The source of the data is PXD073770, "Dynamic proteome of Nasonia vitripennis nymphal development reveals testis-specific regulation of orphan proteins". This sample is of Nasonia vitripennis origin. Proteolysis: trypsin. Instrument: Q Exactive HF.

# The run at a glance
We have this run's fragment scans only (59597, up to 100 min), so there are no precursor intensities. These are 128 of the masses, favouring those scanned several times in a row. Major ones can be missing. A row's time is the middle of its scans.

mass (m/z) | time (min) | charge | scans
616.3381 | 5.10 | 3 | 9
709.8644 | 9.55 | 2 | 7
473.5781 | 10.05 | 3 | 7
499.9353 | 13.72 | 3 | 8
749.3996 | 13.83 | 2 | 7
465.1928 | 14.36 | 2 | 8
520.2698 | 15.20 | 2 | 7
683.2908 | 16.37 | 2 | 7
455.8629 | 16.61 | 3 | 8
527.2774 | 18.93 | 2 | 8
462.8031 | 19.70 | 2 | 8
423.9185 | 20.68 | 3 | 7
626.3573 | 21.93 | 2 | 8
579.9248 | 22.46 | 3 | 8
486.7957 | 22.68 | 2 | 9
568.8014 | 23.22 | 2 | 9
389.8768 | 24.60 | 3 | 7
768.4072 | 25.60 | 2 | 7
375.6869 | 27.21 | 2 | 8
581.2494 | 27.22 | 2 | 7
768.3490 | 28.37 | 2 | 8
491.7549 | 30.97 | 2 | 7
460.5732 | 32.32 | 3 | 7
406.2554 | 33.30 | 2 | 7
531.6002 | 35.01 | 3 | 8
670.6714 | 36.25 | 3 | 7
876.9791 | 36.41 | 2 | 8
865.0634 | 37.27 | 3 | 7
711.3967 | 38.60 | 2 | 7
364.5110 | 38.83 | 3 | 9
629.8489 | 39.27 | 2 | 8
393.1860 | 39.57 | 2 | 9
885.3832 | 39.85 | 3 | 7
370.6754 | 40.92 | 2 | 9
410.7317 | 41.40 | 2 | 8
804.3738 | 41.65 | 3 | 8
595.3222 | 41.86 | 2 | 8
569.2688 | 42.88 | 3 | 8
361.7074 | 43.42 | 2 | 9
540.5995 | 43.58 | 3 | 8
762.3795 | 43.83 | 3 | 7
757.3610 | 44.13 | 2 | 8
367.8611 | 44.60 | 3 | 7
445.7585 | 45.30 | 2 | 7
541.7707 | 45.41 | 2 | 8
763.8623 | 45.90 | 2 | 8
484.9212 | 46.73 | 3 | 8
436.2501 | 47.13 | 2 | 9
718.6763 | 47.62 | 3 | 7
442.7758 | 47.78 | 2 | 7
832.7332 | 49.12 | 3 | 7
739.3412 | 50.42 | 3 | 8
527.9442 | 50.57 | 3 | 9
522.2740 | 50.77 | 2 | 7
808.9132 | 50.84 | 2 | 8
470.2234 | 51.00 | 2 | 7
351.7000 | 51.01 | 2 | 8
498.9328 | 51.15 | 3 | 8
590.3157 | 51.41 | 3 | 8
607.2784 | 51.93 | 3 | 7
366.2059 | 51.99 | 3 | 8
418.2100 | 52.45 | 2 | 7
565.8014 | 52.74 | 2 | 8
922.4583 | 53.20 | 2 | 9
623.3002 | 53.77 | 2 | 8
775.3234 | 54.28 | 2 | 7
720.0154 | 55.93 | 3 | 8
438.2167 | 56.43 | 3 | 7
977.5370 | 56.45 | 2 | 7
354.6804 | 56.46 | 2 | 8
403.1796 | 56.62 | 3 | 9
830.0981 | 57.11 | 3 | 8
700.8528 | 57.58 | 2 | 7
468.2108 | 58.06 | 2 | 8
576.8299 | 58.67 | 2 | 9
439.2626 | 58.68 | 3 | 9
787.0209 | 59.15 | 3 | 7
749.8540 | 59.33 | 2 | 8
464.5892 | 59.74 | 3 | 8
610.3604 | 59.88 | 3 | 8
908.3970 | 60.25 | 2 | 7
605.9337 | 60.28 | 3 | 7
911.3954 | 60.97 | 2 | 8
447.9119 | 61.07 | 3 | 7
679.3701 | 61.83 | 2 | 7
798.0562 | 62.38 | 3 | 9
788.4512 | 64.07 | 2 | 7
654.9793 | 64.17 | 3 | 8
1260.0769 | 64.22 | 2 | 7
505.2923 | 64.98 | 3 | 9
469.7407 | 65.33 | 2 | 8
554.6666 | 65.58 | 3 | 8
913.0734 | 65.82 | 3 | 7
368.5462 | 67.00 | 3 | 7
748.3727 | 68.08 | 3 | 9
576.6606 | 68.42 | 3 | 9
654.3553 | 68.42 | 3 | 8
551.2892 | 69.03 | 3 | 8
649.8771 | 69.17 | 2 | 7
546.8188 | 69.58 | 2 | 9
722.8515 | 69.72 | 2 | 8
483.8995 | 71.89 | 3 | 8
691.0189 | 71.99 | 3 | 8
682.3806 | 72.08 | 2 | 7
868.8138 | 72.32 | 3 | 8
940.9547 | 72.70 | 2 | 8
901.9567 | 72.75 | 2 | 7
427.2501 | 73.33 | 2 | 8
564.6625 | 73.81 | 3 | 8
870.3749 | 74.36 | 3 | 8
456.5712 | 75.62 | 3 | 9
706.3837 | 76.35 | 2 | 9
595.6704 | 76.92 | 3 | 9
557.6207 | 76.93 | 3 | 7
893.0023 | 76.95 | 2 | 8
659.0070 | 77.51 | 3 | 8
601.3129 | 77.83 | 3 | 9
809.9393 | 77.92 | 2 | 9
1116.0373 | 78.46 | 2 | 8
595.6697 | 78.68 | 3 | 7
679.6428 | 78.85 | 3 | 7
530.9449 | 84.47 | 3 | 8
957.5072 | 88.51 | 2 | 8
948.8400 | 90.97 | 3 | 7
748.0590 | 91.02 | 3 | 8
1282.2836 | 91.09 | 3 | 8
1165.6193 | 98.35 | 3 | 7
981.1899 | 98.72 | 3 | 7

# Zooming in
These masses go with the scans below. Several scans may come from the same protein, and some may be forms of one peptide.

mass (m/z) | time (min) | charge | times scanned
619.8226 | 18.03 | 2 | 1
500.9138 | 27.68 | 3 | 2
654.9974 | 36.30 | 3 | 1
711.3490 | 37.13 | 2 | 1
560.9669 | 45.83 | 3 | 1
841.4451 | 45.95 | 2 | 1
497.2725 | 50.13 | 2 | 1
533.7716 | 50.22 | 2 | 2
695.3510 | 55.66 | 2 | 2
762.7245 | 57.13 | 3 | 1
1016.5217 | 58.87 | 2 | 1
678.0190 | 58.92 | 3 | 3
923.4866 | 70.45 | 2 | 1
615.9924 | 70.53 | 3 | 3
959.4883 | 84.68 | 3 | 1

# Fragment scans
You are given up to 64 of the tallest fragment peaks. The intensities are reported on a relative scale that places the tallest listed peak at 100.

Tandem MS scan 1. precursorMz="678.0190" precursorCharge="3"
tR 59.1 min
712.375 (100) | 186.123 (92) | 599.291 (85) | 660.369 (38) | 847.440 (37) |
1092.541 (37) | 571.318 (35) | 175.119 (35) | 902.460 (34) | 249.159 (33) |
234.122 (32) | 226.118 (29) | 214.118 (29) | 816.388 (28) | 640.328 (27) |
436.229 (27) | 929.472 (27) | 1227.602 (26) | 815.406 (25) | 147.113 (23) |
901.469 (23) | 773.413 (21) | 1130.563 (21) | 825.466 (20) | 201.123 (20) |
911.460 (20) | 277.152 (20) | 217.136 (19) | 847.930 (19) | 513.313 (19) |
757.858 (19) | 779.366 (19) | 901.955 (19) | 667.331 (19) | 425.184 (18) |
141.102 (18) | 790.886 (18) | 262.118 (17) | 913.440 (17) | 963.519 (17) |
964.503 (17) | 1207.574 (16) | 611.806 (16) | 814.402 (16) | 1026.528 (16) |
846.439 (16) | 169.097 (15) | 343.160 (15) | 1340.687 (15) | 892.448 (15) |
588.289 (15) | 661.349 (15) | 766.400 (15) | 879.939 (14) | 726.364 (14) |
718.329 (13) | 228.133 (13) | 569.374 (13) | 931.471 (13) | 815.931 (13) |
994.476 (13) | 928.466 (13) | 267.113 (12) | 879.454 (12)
Sequences that fit:
- NVQNVHLSNSNILYFNR	0.99
Fragment matches: 175.119 y1 | 436.229 y3 | 599.291 y4 | 712.375 y5 | 825.466 y6 | 1026.528 y8 | 1227.602 y10 | 1340.687 y11 | 214.118 b2 | 892.448 b8 | 1207.574 b11 | 929.472 b16(2+) | 186.123 a2 | 425.184 internal-YFN

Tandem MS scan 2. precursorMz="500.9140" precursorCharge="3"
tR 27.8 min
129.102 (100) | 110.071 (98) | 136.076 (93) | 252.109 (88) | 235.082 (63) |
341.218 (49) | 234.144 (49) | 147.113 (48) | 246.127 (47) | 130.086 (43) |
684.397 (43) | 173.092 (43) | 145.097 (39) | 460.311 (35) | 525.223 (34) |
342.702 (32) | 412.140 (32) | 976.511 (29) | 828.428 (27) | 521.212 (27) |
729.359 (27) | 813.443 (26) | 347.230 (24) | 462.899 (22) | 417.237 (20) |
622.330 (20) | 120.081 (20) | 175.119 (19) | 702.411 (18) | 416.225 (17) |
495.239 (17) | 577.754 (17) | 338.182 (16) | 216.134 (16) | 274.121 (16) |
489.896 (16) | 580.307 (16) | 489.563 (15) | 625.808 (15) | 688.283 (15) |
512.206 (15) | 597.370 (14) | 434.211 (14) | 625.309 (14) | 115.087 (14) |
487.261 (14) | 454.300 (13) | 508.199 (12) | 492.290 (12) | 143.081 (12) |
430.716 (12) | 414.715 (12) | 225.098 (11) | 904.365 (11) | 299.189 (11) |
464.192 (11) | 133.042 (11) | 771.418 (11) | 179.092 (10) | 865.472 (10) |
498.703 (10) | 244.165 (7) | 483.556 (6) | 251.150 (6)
Sequences that fit:
- NHC(+57.02)LYESHLISK	0.99
Fragment matches: 147.113 y1 | 234.144 y2 | 347.230 y3 | 460.311 y4 | 597.370 y5 | 299.189 y5(2+) | 684.397 y6 | 342.702 y6(2+) | 813.443 y7 | 976.511 y8 | 625.309 y10(2+) | 462.899 y11(3+) | 252.109 b2 | 412.140 b3 | 525.223 b4 | 688.283 b5 | 904.365 b7 | 521.212 b8(2+) | 577.754 b9(2+) | 129.102 y1-18 | 130.086 y1-17 | 216.134 y2-18 | 235.082 b2-17 | 508.199 b4-17 | 512.206 b8-18(2+) | 495.239 precursor-17(3+) | 225.098 internal-SH | 246.127 internal-C(+57.02)L-28 | 251.150 internal-HL | 274.121 internal-C(+57.02)L | 338.182 internal-SHL | 110.071 imm. H | 133.042 imm. C(cam) | 136.076 imm. Y | 625.808 y10(2+)+i

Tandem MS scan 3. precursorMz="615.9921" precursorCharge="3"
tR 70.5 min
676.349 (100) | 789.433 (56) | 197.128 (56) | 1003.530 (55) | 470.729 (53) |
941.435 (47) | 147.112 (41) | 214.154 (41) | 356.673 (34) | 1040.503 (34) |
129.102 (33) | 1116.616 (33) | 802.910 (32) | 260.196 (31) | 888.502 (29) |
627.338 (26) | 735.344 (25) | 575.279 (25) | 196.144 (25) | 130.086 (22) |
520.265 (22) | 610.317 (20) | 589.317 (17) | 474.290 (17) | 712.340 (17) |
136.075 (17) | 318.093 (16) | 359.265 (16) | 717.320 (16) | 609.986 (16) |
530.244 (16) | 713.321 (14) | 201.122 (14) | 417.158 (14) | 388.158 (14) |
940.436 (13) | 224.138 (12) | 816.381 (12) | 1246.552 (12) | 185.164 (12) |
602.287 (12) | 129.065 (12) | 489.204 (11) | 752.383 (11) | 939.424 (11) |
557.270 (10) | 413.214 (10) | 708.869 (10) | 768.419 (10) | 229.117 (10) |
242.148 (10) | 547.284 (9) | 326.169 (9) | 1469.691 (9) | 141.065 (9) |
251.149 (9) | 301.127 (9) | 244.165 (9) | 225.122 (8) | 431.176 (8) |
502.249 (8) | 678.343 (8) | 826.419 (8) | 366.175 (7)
Sequences that fit:
- QLTSYHLDVLSDDVIK	0.99
Fragment matches: 147.112 y1 | 260.196 y2 | 359.265 y3 | 474.290 y4 | 589.317 y5 | 676.349 y6 | 789.433 y7 | 888.502 y8 | 1003.530 y9 | 1116.616 y10 | 627.338 y11(2+) | 708.869 y12(2+) | 752.383 y13(2+) | 802.910 y14(2+) | 242.148 b2 | 129.102 y1-18 | 130.086 y1-17 | 224.138 b2-18 | 225.122 b2-17 | 326.169 b3-17 | 575.279 b5-18 | 712.340 b6-18 | 713.321 b6-17 | 356.673 b6-18(2+) | 413.214 b7-18(2+) | 941.435 b8-17 | 470.729 b8-18(2+) | 1040.503 b9-17 | 520.265 b9-18(2+) | 1469.691 b13-18 | 735.344 b13-18(2+) | 214.154 a2 | 609.986 precursor-18(3+) | 610.317 precursor-17(3+) | 201.122 internal-LS | 229.117 internal-LD | 251.149 internal-HL | 301.127 internal-YH | 318.093 internal-SDD | 366.175 internal-HLD | 388.158 internal-SYH | 417.158 internal-SDDV | 431.176 internal-LSDD | 489.204 internal-TSYH | 136.075 imm. Y

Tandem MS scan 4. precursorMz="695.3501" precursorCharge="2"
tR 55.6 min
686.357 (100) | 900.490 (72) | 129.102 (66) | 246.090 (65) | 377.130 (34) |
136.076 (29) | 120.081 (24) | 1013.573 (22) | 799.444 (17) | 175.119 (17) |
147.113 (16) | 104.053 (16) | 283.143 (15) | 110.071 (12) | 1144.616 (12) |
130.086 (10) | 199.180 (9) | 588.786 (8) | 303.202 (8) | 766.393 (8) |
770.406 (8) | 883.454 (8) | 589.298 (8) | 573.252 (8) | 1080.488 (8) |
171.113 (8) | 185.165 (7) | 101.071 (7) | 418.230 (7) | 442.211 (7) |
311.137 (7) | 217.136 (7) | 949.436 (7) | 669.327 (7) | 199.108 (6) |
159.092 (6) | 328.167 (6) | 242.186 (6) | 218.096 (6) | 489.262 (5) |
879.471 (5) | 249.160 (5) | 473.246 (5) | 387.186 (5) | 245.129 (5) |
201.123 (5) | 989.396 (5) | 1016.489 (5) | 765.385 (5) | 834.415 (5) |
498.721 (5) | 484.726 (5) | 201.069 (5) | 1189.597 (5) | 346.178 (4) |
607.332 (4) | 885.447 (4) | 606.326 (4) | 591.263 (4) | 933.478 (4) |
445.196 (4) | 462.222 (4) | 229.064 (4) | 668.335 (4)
Sequences that fit:
- MNMITIPQQASR	0.99
Fragment matches: 175.119 y1 | 686.357 y6 | 799.444 y7 | 900.490 y8 | 1013.573 y9 | 1144.616 y10 | 246.090 b2 | 377.130 b3 | 591.263 b5 | 669.327 y6-17 | 883.454 y8-17 | 229.064 b2-17 | 573.252 b5-18 | 218.096 a2 | 217.136 internal-MI-28 | 245.129 internal-MI | 328.167 internal-MIT-18 | 346.178 internal-MIT | 101.071 imm. Q | 104.053 imm. M

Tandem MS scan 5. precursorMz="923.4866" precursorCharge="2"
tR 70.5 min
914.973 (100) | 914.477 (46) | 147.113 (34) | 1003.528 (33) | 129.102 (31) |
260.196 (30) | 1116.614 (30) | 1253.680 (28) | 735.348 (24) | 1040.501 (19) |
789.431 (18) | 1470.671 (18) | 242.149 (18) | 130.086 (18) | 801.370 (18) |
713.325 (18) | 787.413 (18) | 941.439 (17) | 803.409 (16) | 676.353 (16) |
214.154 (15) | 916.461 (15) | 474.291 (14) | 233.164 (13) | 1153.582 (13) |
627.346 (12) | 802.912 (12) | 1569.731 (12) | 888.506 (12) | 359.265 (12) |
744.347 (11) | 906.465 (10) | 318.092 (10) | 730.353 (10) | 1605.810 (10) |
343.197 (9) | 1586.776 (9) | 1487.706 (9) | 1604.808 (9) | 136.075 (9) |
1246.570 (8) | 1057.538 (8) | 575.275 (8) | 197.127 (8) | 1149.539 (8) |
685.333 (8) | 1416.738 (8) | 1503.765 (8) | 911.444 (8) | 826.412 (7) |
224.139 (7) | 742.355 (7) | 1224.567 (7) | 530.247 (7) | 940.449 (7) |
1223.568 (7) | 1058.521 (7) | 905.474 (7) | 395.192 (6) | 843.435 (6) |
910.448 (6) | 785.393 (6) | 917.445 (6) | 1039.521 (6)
The same neutral mass as scan 3, at another charge and at about the same time. Recurring here: that scan's y4, y6, y7, y8, y9, y10, y11(2+) and y14(2+).
Sequences that fit:
- QLTSYHLDVLSDDVIK	0.99
Fragment matches: 147.113 y1 | 260.196 y2 | 359.265 y3 | 474.291 y4 | 676.353 y6 | 789.431 y7 | 888.506 y8 | 1003.528 y9 | 1116.614 y10 | 1253.680 y11 | 627.346 y11(2+) | 1416.738 y12 | 1503.765 y13 | 1604.808 y14 | 802.912 y14(2+) | 242.149 b2 | 343.197 b3 | 730.353 b6 | 843.435 b7 | 1057.538 b9 | 1487.706 b13 | 744.347 b13(2+) | 1586.776 b14 | 129.102 y1-18 | 130.086 y1-17 | 224.139 b2-18 | 575.275 b5-18 | 713.325 b6-17 | 826.412 b7-17 | 940.449 b8-18 | 941.439 b8-17 | 1039.521 b9-18 | 1040.501 b9-17 | 1153.582 b10-17 | 1470.671 b13-17 | 735.348 b13-18(2+) | 1569.731 b14-17 | 214.154 a2 | 914.477 precursor-18(2+) | 914.973 precursor-17(2+) | 318.092 internal-SDD | 136.075 imm. Y | 803.409 y14(2+)+i | 1605.810 y14+i

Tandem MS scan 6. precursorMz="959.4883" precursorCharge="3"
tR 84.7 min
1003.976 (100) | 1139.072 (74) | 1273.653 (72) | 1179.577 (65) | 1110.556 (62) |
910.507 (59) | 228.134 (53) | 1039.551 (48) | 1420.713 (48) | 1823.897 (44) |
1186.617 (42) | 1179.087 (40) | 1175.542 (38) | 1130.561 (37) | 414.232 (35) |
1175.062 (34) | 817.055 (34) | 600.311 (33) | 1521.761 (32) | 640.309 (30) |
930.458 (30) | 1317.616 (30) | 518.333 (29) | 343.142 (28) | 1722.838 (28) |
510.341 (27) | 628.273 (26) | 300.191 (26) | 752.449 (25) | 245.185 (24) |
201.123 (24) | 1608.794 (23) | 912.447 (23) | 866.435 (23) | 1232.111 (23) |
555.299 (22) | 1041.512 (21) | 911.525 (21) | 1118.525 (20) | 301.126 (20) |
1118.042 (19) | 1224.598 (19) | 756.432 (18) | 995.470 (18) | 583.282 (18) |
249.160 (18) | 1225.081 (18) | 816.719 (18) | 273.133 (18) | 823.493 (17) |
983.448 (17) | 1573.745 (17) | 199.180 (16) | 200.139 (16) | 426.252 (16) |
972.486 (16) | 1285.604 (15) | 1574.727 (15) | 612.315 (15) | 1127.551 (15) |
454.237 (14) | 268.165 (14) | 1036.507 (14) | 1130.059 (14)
Sequences that fit:
- SVLNWGPLWTNSTFSFESANQHLLK	0.99
Fragment matches: 510.341 y4 | 752.449 y6 | 823.493 y7 | 910.507 y8 | 1039.551 y9 | 1186.617 y10 | 1273.653 y11 | 1420.713 y12 | 1521.761 y13 | 1608.794 y14 | 1722.838 y15 | 1823.897 y16 | 912.447 y16(2+) | 1110.556 y19(2+) | 1139.072 y20(2+) | 1232.111 y21(2+) | 300.191 b3 | 414.232 b4 | 600.311 b5 | 1130.059 y20-18(2+) | 1130.561 y20-17(2+) | 583.282 b5-17 | 640.309 b6-17 | 1036.507 b9-17 | 200.139 internal-LN-28 | 228.134 internal-LN | 268.165 internal-GPL | 612.315 internal-PLWTN

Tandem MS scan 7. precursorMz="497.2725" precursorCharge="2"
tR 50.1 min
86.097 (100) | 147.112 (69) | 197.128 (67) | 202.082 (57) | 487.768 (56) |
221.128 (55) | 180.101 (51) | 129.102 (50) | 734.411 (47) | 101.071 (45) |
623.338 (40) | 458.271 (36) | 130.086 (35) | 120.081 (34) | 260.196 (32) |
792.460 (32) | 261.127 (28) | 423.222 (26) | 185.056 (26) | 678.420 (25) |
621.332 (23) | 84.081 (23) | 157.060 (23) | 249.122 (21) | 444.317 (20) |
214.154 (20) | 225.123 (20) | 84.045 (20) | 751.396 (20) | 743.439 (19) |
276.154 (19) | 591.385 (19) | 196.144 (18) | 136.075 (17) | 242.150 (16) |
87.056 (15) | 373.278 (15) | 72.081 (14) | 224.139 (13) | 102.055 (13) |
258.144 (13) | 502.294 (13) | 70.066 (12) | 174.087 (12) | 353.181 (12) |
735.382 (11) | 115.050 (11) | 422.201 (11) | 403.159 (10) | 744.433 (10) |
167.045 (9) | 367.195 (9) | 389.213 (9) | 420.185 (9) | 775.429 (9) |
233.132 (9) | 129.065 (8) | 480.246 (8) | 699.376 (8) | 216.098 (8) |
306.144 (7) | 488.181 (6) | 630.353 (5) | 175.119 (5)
Sequences that fit:
- SNNSFALLK	0.99
Fragment matches: 147.112 y1 | 260.196 y2 | 373.278 y3 | 444.317 y4 | 591.385 y5 | 678.420 y6 | 792.460 y7 | 202.082 b2 | 403.159 b4 | 129.102 y1-18 | 130.086 y1-17 | 775.429 y7-17 | 185.056 b2-17 | 174.087 a2 | 306.144 internal-SFA | 420.185 internal-NSFA | 84.081 imm. K-17 | 86.097 imm. L/I | 87.056 imm. N | 120.081 imm. F

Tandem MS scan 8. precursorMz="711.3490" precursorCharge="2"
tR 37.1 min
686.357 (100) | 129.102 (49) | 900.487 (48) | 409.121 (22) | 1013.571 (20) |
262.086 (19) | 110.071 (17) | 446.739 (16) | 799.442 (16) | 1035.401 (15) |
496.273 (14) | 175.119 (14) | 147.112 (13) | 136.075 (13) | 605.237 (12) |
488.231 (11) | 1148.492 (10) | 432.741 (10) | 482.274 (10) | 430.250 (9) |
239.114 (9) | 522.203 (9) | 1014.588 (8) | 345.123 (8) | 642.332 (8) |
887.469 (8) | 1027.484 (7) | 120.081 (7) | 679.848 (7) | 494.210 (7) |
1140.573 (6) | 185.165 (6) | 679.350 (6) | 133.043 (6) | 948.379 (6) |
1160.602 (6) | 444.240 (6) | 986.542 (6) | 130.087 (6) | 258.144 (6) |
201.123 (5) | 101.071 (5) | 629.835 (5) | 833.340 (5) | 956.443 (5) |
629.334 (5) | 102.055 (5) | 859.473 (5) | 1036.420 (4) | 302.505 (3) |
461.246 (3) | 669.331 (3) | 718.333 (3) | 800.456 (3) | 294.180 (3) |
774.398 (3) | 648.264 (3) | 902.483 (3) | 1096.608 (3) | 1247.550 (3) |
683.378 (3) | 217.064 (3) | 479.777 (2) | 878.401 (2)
Relative to scan 4, this peptide measures about 32.00 Da heavier. Shared peaks include that scan's y1, y6, y7, y8 and y9. Shifted by that mass: that scan's b3 to 409.121.
Sequences that fit:
- M(+15.99)NM(+15.99)ITIPQQASR	0.99
Fragment matches: 175.119 y1 | 461.246 y4 | 686.357 y6 | 799.442 y7 | 900.487 y8 | 1013.571 y9 | 1160.602 y10 | 262.086 b2 | 409.121 b3 | 522.203 b4 | 669.331 y6-17 | 1096.608 y10-64 | 345.123 b3-64 | 605.237 b5-18 | 494.210 a4 | 679.350 precursor-64(2+) | 101.071 imm. Q | 679.848 precursor-64(2+)+i
Probably co-isolated: RKETVC(+57.02)IVLSDANC(+57.02)PDEK, 3+, precursor 712.01. Ions: 147.112 y1 | 488.231 y4 | 648.264 y5 | 833.340 y7 | 887.469 b7 | 986.542 b8 | 1035.401 y9 | 1148.492 y10 | 1247.550 y11

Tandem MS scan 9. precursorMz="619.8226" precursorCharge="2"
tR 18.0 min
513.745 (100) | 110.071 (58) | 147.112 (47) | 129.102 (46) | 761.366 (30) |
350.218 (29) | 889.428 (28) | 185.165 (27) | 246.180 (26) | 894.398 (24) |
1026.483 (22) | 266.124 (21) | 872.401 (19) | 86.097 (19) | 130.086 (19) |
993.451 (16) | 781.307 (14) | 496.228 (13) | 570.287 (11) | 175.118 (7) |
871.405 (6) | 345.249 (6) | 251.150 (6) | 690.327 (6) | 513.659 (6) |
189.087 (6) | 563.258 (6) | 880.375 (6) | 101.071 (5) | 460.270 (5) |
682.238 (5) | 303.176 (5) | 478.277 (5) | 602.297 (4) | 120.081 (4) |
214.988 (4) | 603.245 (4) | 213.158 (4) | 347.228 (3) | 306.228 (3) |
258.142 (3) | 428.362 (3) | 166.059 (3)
Sequences that fit:
- VIHQADDDVVK	0.99
Fragment matches: 147.112 y1 | 246.180 y2 | 345.249 y3 | 460.270 y4 | 690.327 y6 | 761.366 y7 | 889.428 y8 | 1026.483 y9 | 513.745 y9(2+) | 570.287 y10(2+) | 213.158 b2 | 350.218 b3 | 478.277 b4 | 894.398 b8 | 129.102 y1-18 | 130.086 y1-17 | 871.405 y8-18 | 872.401 y8-17 | 185.165 a2 | 251.150 internal-IH | 266.124 internal-HQ | 86.097 imm. L/I | 101.071 imm. Q | 110.071 imm. H

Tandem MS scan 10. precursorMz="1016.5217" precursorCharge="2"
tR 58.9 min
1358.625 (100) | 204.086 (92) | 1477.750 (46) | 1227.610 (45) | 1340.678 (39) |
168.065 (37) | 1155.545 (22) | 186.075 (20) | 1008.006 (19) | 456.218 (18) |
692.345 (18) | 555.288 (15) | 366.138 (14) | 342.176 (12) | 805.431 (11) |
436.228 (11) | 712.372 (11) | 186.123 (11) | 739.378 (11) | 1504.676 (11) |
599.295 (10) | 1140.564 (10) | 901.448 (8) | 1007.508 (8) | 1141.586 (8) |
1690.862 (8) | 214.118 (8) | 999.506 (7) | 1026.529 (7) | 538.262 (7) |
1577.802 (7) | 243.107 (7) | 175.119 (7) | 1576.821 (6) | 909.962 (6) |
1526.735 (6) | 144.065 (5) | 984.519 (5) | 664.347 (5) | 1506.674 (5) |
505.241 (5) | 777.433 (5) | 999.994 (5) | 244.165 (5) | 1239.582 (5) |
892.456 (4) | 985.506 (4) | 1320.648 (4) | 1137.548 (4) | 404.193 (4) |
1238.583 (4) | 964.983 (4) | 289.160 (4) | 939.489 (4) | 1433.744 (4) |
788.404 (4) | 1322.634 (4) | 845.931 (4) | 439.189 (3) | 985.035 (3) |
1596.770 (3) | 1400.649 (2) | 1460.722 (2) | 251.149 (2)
Same neutral mass as scan 1, in a different charge state and at about the same time. Recurring here: that scan's b8, y1, y3, y4, y5, y8, y10 and y11.
Sequences that fit:
- NVQNVHLSNSNILYFNR	0.99
Fragment matches: 175.119 y1 | 289.160 y2 | 436.228 y3 | 599.295 y4 | 712.372 y5 | 939.489 y7 | 1026.529 y8 | 1140.564 y9 | 1227.610 y10 | 1340.678 y11 | 1477.750 y12 | 739.378 y12(2+) | 1576.821 y13 | 1690.862 y14 | 845.931 y14(2+) | 909.962 y15(2+) | 214.118 b2 | 342.176 b3 | 456.218 b4 | 555.288 b5 | 692.345 b6 | 805.431 b7 | 892.456 b8 | 1320.648 b12 | 1433.744 b13 | 1460.722 y12-17 | 901.448 y15-17(2+) | 439.189 b4-17 | 538.262 b5-17 | 788.404 b7-17 | 186.123 a2 | 664.347 a6 | 777.433 a7 | 1007.508 precursor-18(2+) | 1008.006 precursor-17(2+) | 243.107 internal-QN | 251.149 internal-HL

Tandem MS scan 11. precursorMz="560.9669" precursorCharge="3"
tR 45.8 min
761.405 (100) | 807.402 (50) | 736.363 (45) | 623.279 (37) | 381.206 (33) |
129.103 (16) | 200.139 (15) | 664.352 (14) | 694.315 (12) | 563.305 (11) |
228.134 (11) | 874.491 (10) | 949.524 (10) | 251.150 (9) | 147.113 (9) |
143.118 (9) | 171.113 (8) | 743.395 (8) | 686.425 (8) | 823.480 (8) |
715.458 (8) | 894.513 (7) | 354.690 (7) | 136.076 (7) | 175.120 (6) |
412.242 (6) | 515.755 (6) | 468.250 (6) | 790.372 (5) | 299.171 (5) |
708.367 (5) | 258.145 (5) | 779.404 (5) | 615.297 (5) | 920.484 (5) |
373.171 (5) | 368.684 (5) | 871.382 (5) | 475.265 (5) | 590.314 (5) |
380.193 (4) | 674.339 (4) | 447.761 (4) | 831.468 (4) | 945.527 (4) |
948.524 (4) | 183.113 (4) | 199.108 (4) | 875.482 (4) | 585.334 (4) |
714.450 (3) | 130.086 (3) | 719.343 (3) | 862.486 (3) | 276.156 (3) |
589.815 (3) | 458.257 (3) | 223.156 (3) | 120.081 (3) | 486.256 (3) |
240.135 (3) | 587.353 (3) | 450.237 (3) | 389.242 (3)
Sequences that fit:
- IHEENIAIPTSSIEK	0.99
Fragment matches: 147.113 y1 | 276.156 y2 | 389.242 y3 | 563.305 y5 | 664.352 y6 | 761.405 y7 | 381.206 y7(2+) | 874.491 y8 | 945.527 y9 | 251.150 b2 | 380.193 b3 | 623.279 b5 | 736.363 b6 | 368.684 b6(2+) | 807.402 b7 | 920.484 b8 | 129.103 y1-18 | 130.086 y1-17 | 258.145 y2-18 | 458.257 y4-18 | 743.395 y7-18 | 719.343 b6-17 | 790.372 b7-17 | 223.156 a2 | 708.367 a6 | 779.404 a7 | 171.113 internal-PT-28 | 199.108 internal-PT | 200.139 internal-NI-28 | 228.134 internal-NI | 299.171 internal-NIA | 373.171 internal-PTSS | 486.256 internal-PTSSI | 615.297 internal-PTSSIE

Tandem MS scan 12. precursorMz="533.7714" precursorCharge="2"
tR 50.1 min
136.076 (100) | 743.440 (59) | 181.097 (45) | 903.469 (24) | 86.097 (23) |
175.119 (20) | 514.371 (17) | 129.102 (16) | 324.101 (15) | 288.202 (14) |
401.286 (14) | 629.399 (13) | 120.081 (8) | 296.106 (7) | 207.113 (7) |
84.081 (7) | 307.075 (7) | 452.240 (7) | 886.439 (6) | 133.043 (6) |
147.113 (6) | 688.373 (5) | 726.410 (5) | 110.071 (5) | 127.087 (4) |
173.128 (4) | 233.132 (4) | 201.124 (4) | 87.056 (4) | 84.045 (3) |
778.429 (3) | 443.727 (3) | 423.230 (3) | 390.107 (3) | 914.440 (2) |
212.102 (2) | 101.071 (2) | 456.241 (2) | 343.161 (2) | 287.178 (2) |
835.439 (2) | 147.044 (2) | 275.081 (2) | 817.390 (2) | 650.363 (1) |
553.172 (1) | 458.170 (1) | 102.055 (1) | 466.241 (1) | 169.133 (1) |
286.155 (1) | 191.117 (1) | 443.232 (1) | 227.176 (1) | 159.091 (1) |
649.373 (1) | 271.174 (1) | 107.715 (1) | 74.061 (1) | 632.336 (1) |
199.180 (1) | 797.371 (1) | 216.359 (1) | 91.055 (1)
Sequences that fit:
- YC(+57.02)NDILLR	0.99
Fragment matches: 175.119 y1 | 288.202 y2 | 401.286 y3 | 514.371 y4 | 629.399 y5 | 743.440 y6 | 903.469 y7 | 452.240 y7(2+) | 324.101 b2 | 553.172 b4 | 271.174 y2-17 | 726.410 y6-17 | 886.439 y7-17 | 443.232 y7-18(2+) | 443.727 y7-17(2+) | 296.106 a2 | 199.180 internal-IL-28 | 227.176 internal-IL | 275.081 internal-C(+57.02)N | 343.161 internal-NDI | 390.107 internal-C(+57.02)ND | 86.097 imm. L/I | 87.056 imm. N | 133.043 imm. C(cam) | 136.076 imm. Y

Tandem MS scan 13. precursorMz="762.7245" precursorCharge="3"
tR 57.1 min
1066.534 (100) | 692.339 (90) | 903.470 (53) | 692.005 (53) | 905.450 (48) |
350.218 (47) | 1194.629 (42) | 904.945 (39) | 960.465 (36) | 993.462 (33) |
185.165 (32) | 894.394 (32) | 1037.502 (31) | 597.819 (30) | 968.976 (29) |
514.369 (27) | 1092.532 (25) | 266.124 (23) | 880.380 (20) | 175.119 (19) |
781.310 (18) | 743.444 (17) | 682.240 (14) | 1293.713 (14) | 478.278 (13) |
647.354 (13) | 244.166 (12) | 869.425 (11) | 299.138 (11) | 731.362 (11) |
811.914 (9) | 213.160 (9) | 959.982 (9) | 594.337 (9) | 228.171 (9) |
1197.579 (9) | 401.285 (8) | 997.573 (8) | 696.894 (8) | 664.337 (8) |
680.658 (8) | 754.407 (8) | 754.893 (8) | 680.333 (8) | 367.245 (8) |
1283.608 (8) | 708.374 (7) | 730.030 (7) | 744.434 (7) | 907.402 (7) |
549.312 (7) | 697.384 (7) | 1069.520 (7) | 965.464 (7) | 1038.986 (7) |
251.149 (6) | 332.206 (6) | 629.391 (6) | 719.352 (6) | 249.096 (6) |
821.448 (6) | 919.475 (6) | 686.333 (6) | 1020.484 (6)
Relative to scan 9, the neutral mass is about 1047.52 Da heavier. Recurring here: scan 9's b2, b3, b4 and b8. Shifted by that mass, divided by the ion's charge: scan 9's y1 to 1194.629 (y9 here), y9(2+) to 1037.502 (y17(2+) here).
Sequences that fit:
- VIHQADDDVVKYC(+57.02)NDILLR	0.99
Fragment matches: 175.119 y1 | 401.285 y3 | 514.369 y4 | 743.444 y6 | 903.470 y7 | 1066.534 y8 | 1194.629 y9 | 597.819 y9(2+) | 647.354 y10(2+) | 811.914 y13(2+) | 869.425 y14(2+) | 904.945 y15(2+) | 968.976 y16(2+) | 1037.502 y17(2+) | 692.005 y17(3+) | 213.160 b2 | 350.218 b3 | 478.278 b4 | 549.312 b5 | 664.337 b6 | 894.394 b8 | 993.462 b9 | 1092.532 b10 | 960.465 y16-17(2+) | 332.206 b3-18 | 185.165 a2 | 965.464 a9 | 228.171 internal-VK | 251.149 internal-IH | 266.124 internal-HQ | 692.339 y17(3+)+i | 905.450 y15(2+)+i

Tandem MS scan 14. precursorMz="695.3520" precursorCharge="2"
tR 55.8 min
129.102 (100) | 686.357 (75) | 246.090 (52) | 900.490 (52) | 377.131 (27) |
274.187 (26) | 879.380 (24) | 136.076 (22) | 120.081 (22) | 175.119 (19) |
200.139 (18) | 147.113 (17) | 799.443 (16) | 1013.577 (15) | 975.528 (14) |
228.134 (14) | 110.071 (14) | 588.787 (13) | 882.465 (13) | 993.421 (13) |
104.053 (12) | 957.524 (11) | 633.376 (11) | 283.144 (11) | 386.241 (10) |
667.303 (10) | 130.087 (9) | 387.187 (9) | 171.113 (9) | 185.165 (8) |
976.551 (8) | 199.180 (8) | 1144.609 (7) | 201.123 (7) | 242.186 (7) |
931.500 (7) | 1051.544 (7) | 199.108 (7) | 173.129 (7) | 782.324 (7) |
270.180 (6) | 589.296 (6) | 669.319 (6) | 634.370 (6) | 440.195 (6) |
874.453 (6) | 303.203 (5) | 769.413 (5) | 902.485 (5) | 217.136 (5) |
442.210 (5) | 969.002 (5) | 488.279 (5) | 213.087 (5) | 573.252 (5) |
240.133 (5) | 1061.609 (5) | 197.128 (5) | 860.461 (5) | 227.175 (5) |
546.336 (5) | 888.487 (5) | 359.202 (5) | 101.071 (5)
The same precursor as scan 4 and at about the same time. The peaks in common include that scan's b2, b3, y1, y6, y7, y8, y9 and y10.
Sequences that fit:
- MNMITIPQQASR	0.99
Fragment matches: 175.119 y1 | 686.357 y6 | 799.443 y7 | 900.490 y8 | 1013.577 y9 | 1144.609 y10 | 246.090 b2 | 377.131 b3 | 573.252 b5-18 | 101.071 imm. Q | 104.053 imm. M

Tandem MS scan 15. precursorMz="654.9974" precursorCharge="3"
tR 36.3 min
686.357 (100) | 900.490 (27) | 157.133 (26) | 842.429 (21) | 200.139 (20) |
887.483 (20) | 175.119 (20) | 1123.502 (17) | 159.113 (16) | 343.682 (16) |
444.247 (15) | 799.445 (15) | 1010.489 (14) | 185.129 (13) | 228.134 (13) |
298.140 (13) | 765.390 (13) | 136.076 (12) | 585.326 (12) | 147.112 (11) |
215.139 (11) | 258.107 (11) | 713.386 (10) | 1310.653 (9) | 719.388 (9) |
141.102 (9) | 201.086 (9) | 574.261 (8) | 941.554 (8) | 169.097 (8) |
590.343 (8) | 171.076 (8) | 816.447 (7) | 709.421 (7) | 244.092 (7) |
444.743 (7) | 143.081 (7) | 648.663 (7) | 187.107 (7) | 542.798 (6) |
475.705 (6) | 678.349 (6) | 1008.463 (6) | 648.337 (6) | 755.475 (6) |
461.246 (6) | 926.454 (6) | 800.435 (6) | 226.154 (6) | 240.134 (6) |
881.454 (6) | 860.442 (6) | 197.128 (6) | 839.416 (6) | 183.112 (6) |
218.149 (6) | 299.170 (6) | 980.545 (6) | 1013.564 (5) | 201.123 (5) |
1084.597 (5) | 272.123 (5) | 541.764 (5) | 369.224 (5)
Against scan 8, the neutral mass is about 541.29 Da heavier. Recurring here: that scan's y1, y4, y6, y7, y8 and y9.
Sequences that fit:
- ALDNKM(+15.99)NM(+15.99)ITIPQQASR	0.90
Fragment matches: 175.119 y1 | 461.246 y4 | 686.357 y6 | 343.682 y6(2+) | 799.445 y7 | 900.490 y8 | 1013.564 y9 | 185.129 b2 | 475.705 b8(2+) | 574.261 b10-17(2+) | 157.133 a2

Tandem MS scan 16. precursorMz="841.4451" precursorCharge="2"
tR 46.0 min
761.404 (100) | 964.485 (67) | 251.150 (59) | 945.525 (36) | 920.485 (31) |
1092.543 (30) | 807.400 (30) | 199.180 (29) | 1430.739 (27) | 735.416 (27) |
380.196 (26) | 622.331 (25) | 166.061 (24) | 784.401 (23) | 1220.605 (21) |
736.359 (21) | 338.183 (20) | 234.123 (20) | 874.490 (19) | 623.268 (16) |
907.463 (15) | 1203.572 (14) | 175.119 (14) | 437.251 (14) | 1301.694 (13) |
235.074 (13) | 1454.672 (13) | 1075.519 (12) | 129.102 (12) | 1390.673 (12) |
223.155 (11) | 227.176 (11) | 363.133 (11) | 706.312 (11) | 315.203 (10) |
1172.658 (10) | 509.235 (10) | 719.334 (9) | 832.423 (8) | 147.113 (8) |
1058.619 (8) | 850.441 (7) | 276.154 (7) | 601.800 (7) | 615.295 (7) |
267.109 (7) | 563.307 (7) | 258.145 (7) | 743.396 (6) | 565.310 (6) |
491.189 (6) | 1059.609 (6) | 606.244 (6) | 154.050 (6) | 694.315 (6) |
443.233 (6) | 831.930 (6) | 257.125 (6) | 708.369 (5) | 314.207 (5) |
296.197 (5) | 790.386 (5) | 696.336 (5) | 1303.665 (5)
Sequences that fit:
- IHEENIAIPTSSIEK as its M+1 isotope	0.99
Fragment matches: 147.113 y1 | 276.154 y2 | 563.307 y5 | 761.404 y7 | 874.490 y8 | 945.525 y9 | 1058.619 y10 | 1172.658 y11 | 1301.694 y12 | 1430.739 y13 | 784.401 y14(2+) | 251.150 b2 | 380.196 b3 | 509.235 b4 | 736.359 b6 | 807.400 b7 | 920.485 b8 | 129.102 y1-18 | 258.145 y2-18 | 743.396 y7-18 | 719.334 b6-17 | 223.155 a2 | 708.369 a6 | 831.930 precursor-18(2+) | 832.423 precursor-17(2+) | 267.109 internal-HE | 615.295 internal-PTSSIE

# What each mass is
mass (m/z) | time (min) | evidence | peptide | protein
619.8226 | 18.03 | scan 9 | VIHQADDDVVK | Uncharacterized protein (A0A7M7LKT4)
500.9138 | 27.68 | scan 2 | NHC(+57.02)LYESHLISK | Uncharacterized protein (A0A7M7LKT4)
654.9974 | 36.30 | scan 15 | ALDNKM(+15.99)NM(+15.99)ITIPQQASR | Uncharacterized protein (A0A7M7LKT4)
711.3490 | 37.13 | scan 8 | M(+15.99)NM(+15.99)ITIPQQASR | Uncharacterized protein (A0A7M7LKT4)
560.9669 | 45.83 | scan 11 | IHEENIAIPTSSIEK | Uncharacterized protein (A0A7M7LKT4)
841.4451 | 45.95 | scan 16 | IHEENIAIPTSSIEK as its M+1 isotope | Uncharacterized protein (A0A7M7LKT4)
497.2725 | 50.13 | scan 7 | SNNSFALLK | Uncharacterized protein (A0A7M7LKT4)
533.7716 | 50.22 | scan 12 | YC(+57.02)NDILLR | Uncharacterized protein (A0A7M7LKT4)
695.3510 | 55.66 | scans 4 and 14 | MNMITIPQQASR | Uncharacterized protein (A0A7M7LKT4)
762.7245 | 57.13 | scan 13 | VIHQADDDVVKYC(+57.02)NDILLR | Uncharacterized protein (A0A7M7LKT4)
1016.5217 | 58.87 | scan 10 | NVQNVHLSNSNILYFNR | Uncharacterized protein (A0A7M7LKT4)
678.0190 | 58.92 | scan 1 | NVQNVHLSNSNILYFNR | Uncharacterized protein (A0A7M7LKT4)
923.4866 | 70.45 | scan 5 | QLTSYHLDVLSDDVIK | Uncharacterized protein (A0A7M7LKT4)
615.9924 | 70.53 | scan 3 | QLTSYHLDVLSDDVIK | Uncharacterized protein (A0A7M7LKT4)
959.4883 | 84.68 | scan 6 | SVLNWGPLWTNSTFSFESANQHLLK | Uncharacterized protein (A0A7M7LKT4)

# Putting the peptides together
- Scans 1, 2, 3, 4, 5, 6, 7, 8, 9, 10, 11, 12, 13, 14, 15 and 16: 11 peptides of Uncharacterized protein (A0A7M7LKT4). These scans cover residues 474-506, 602-626, 655-690, 717-728, 731-739 and 784-798 of its 819 residues.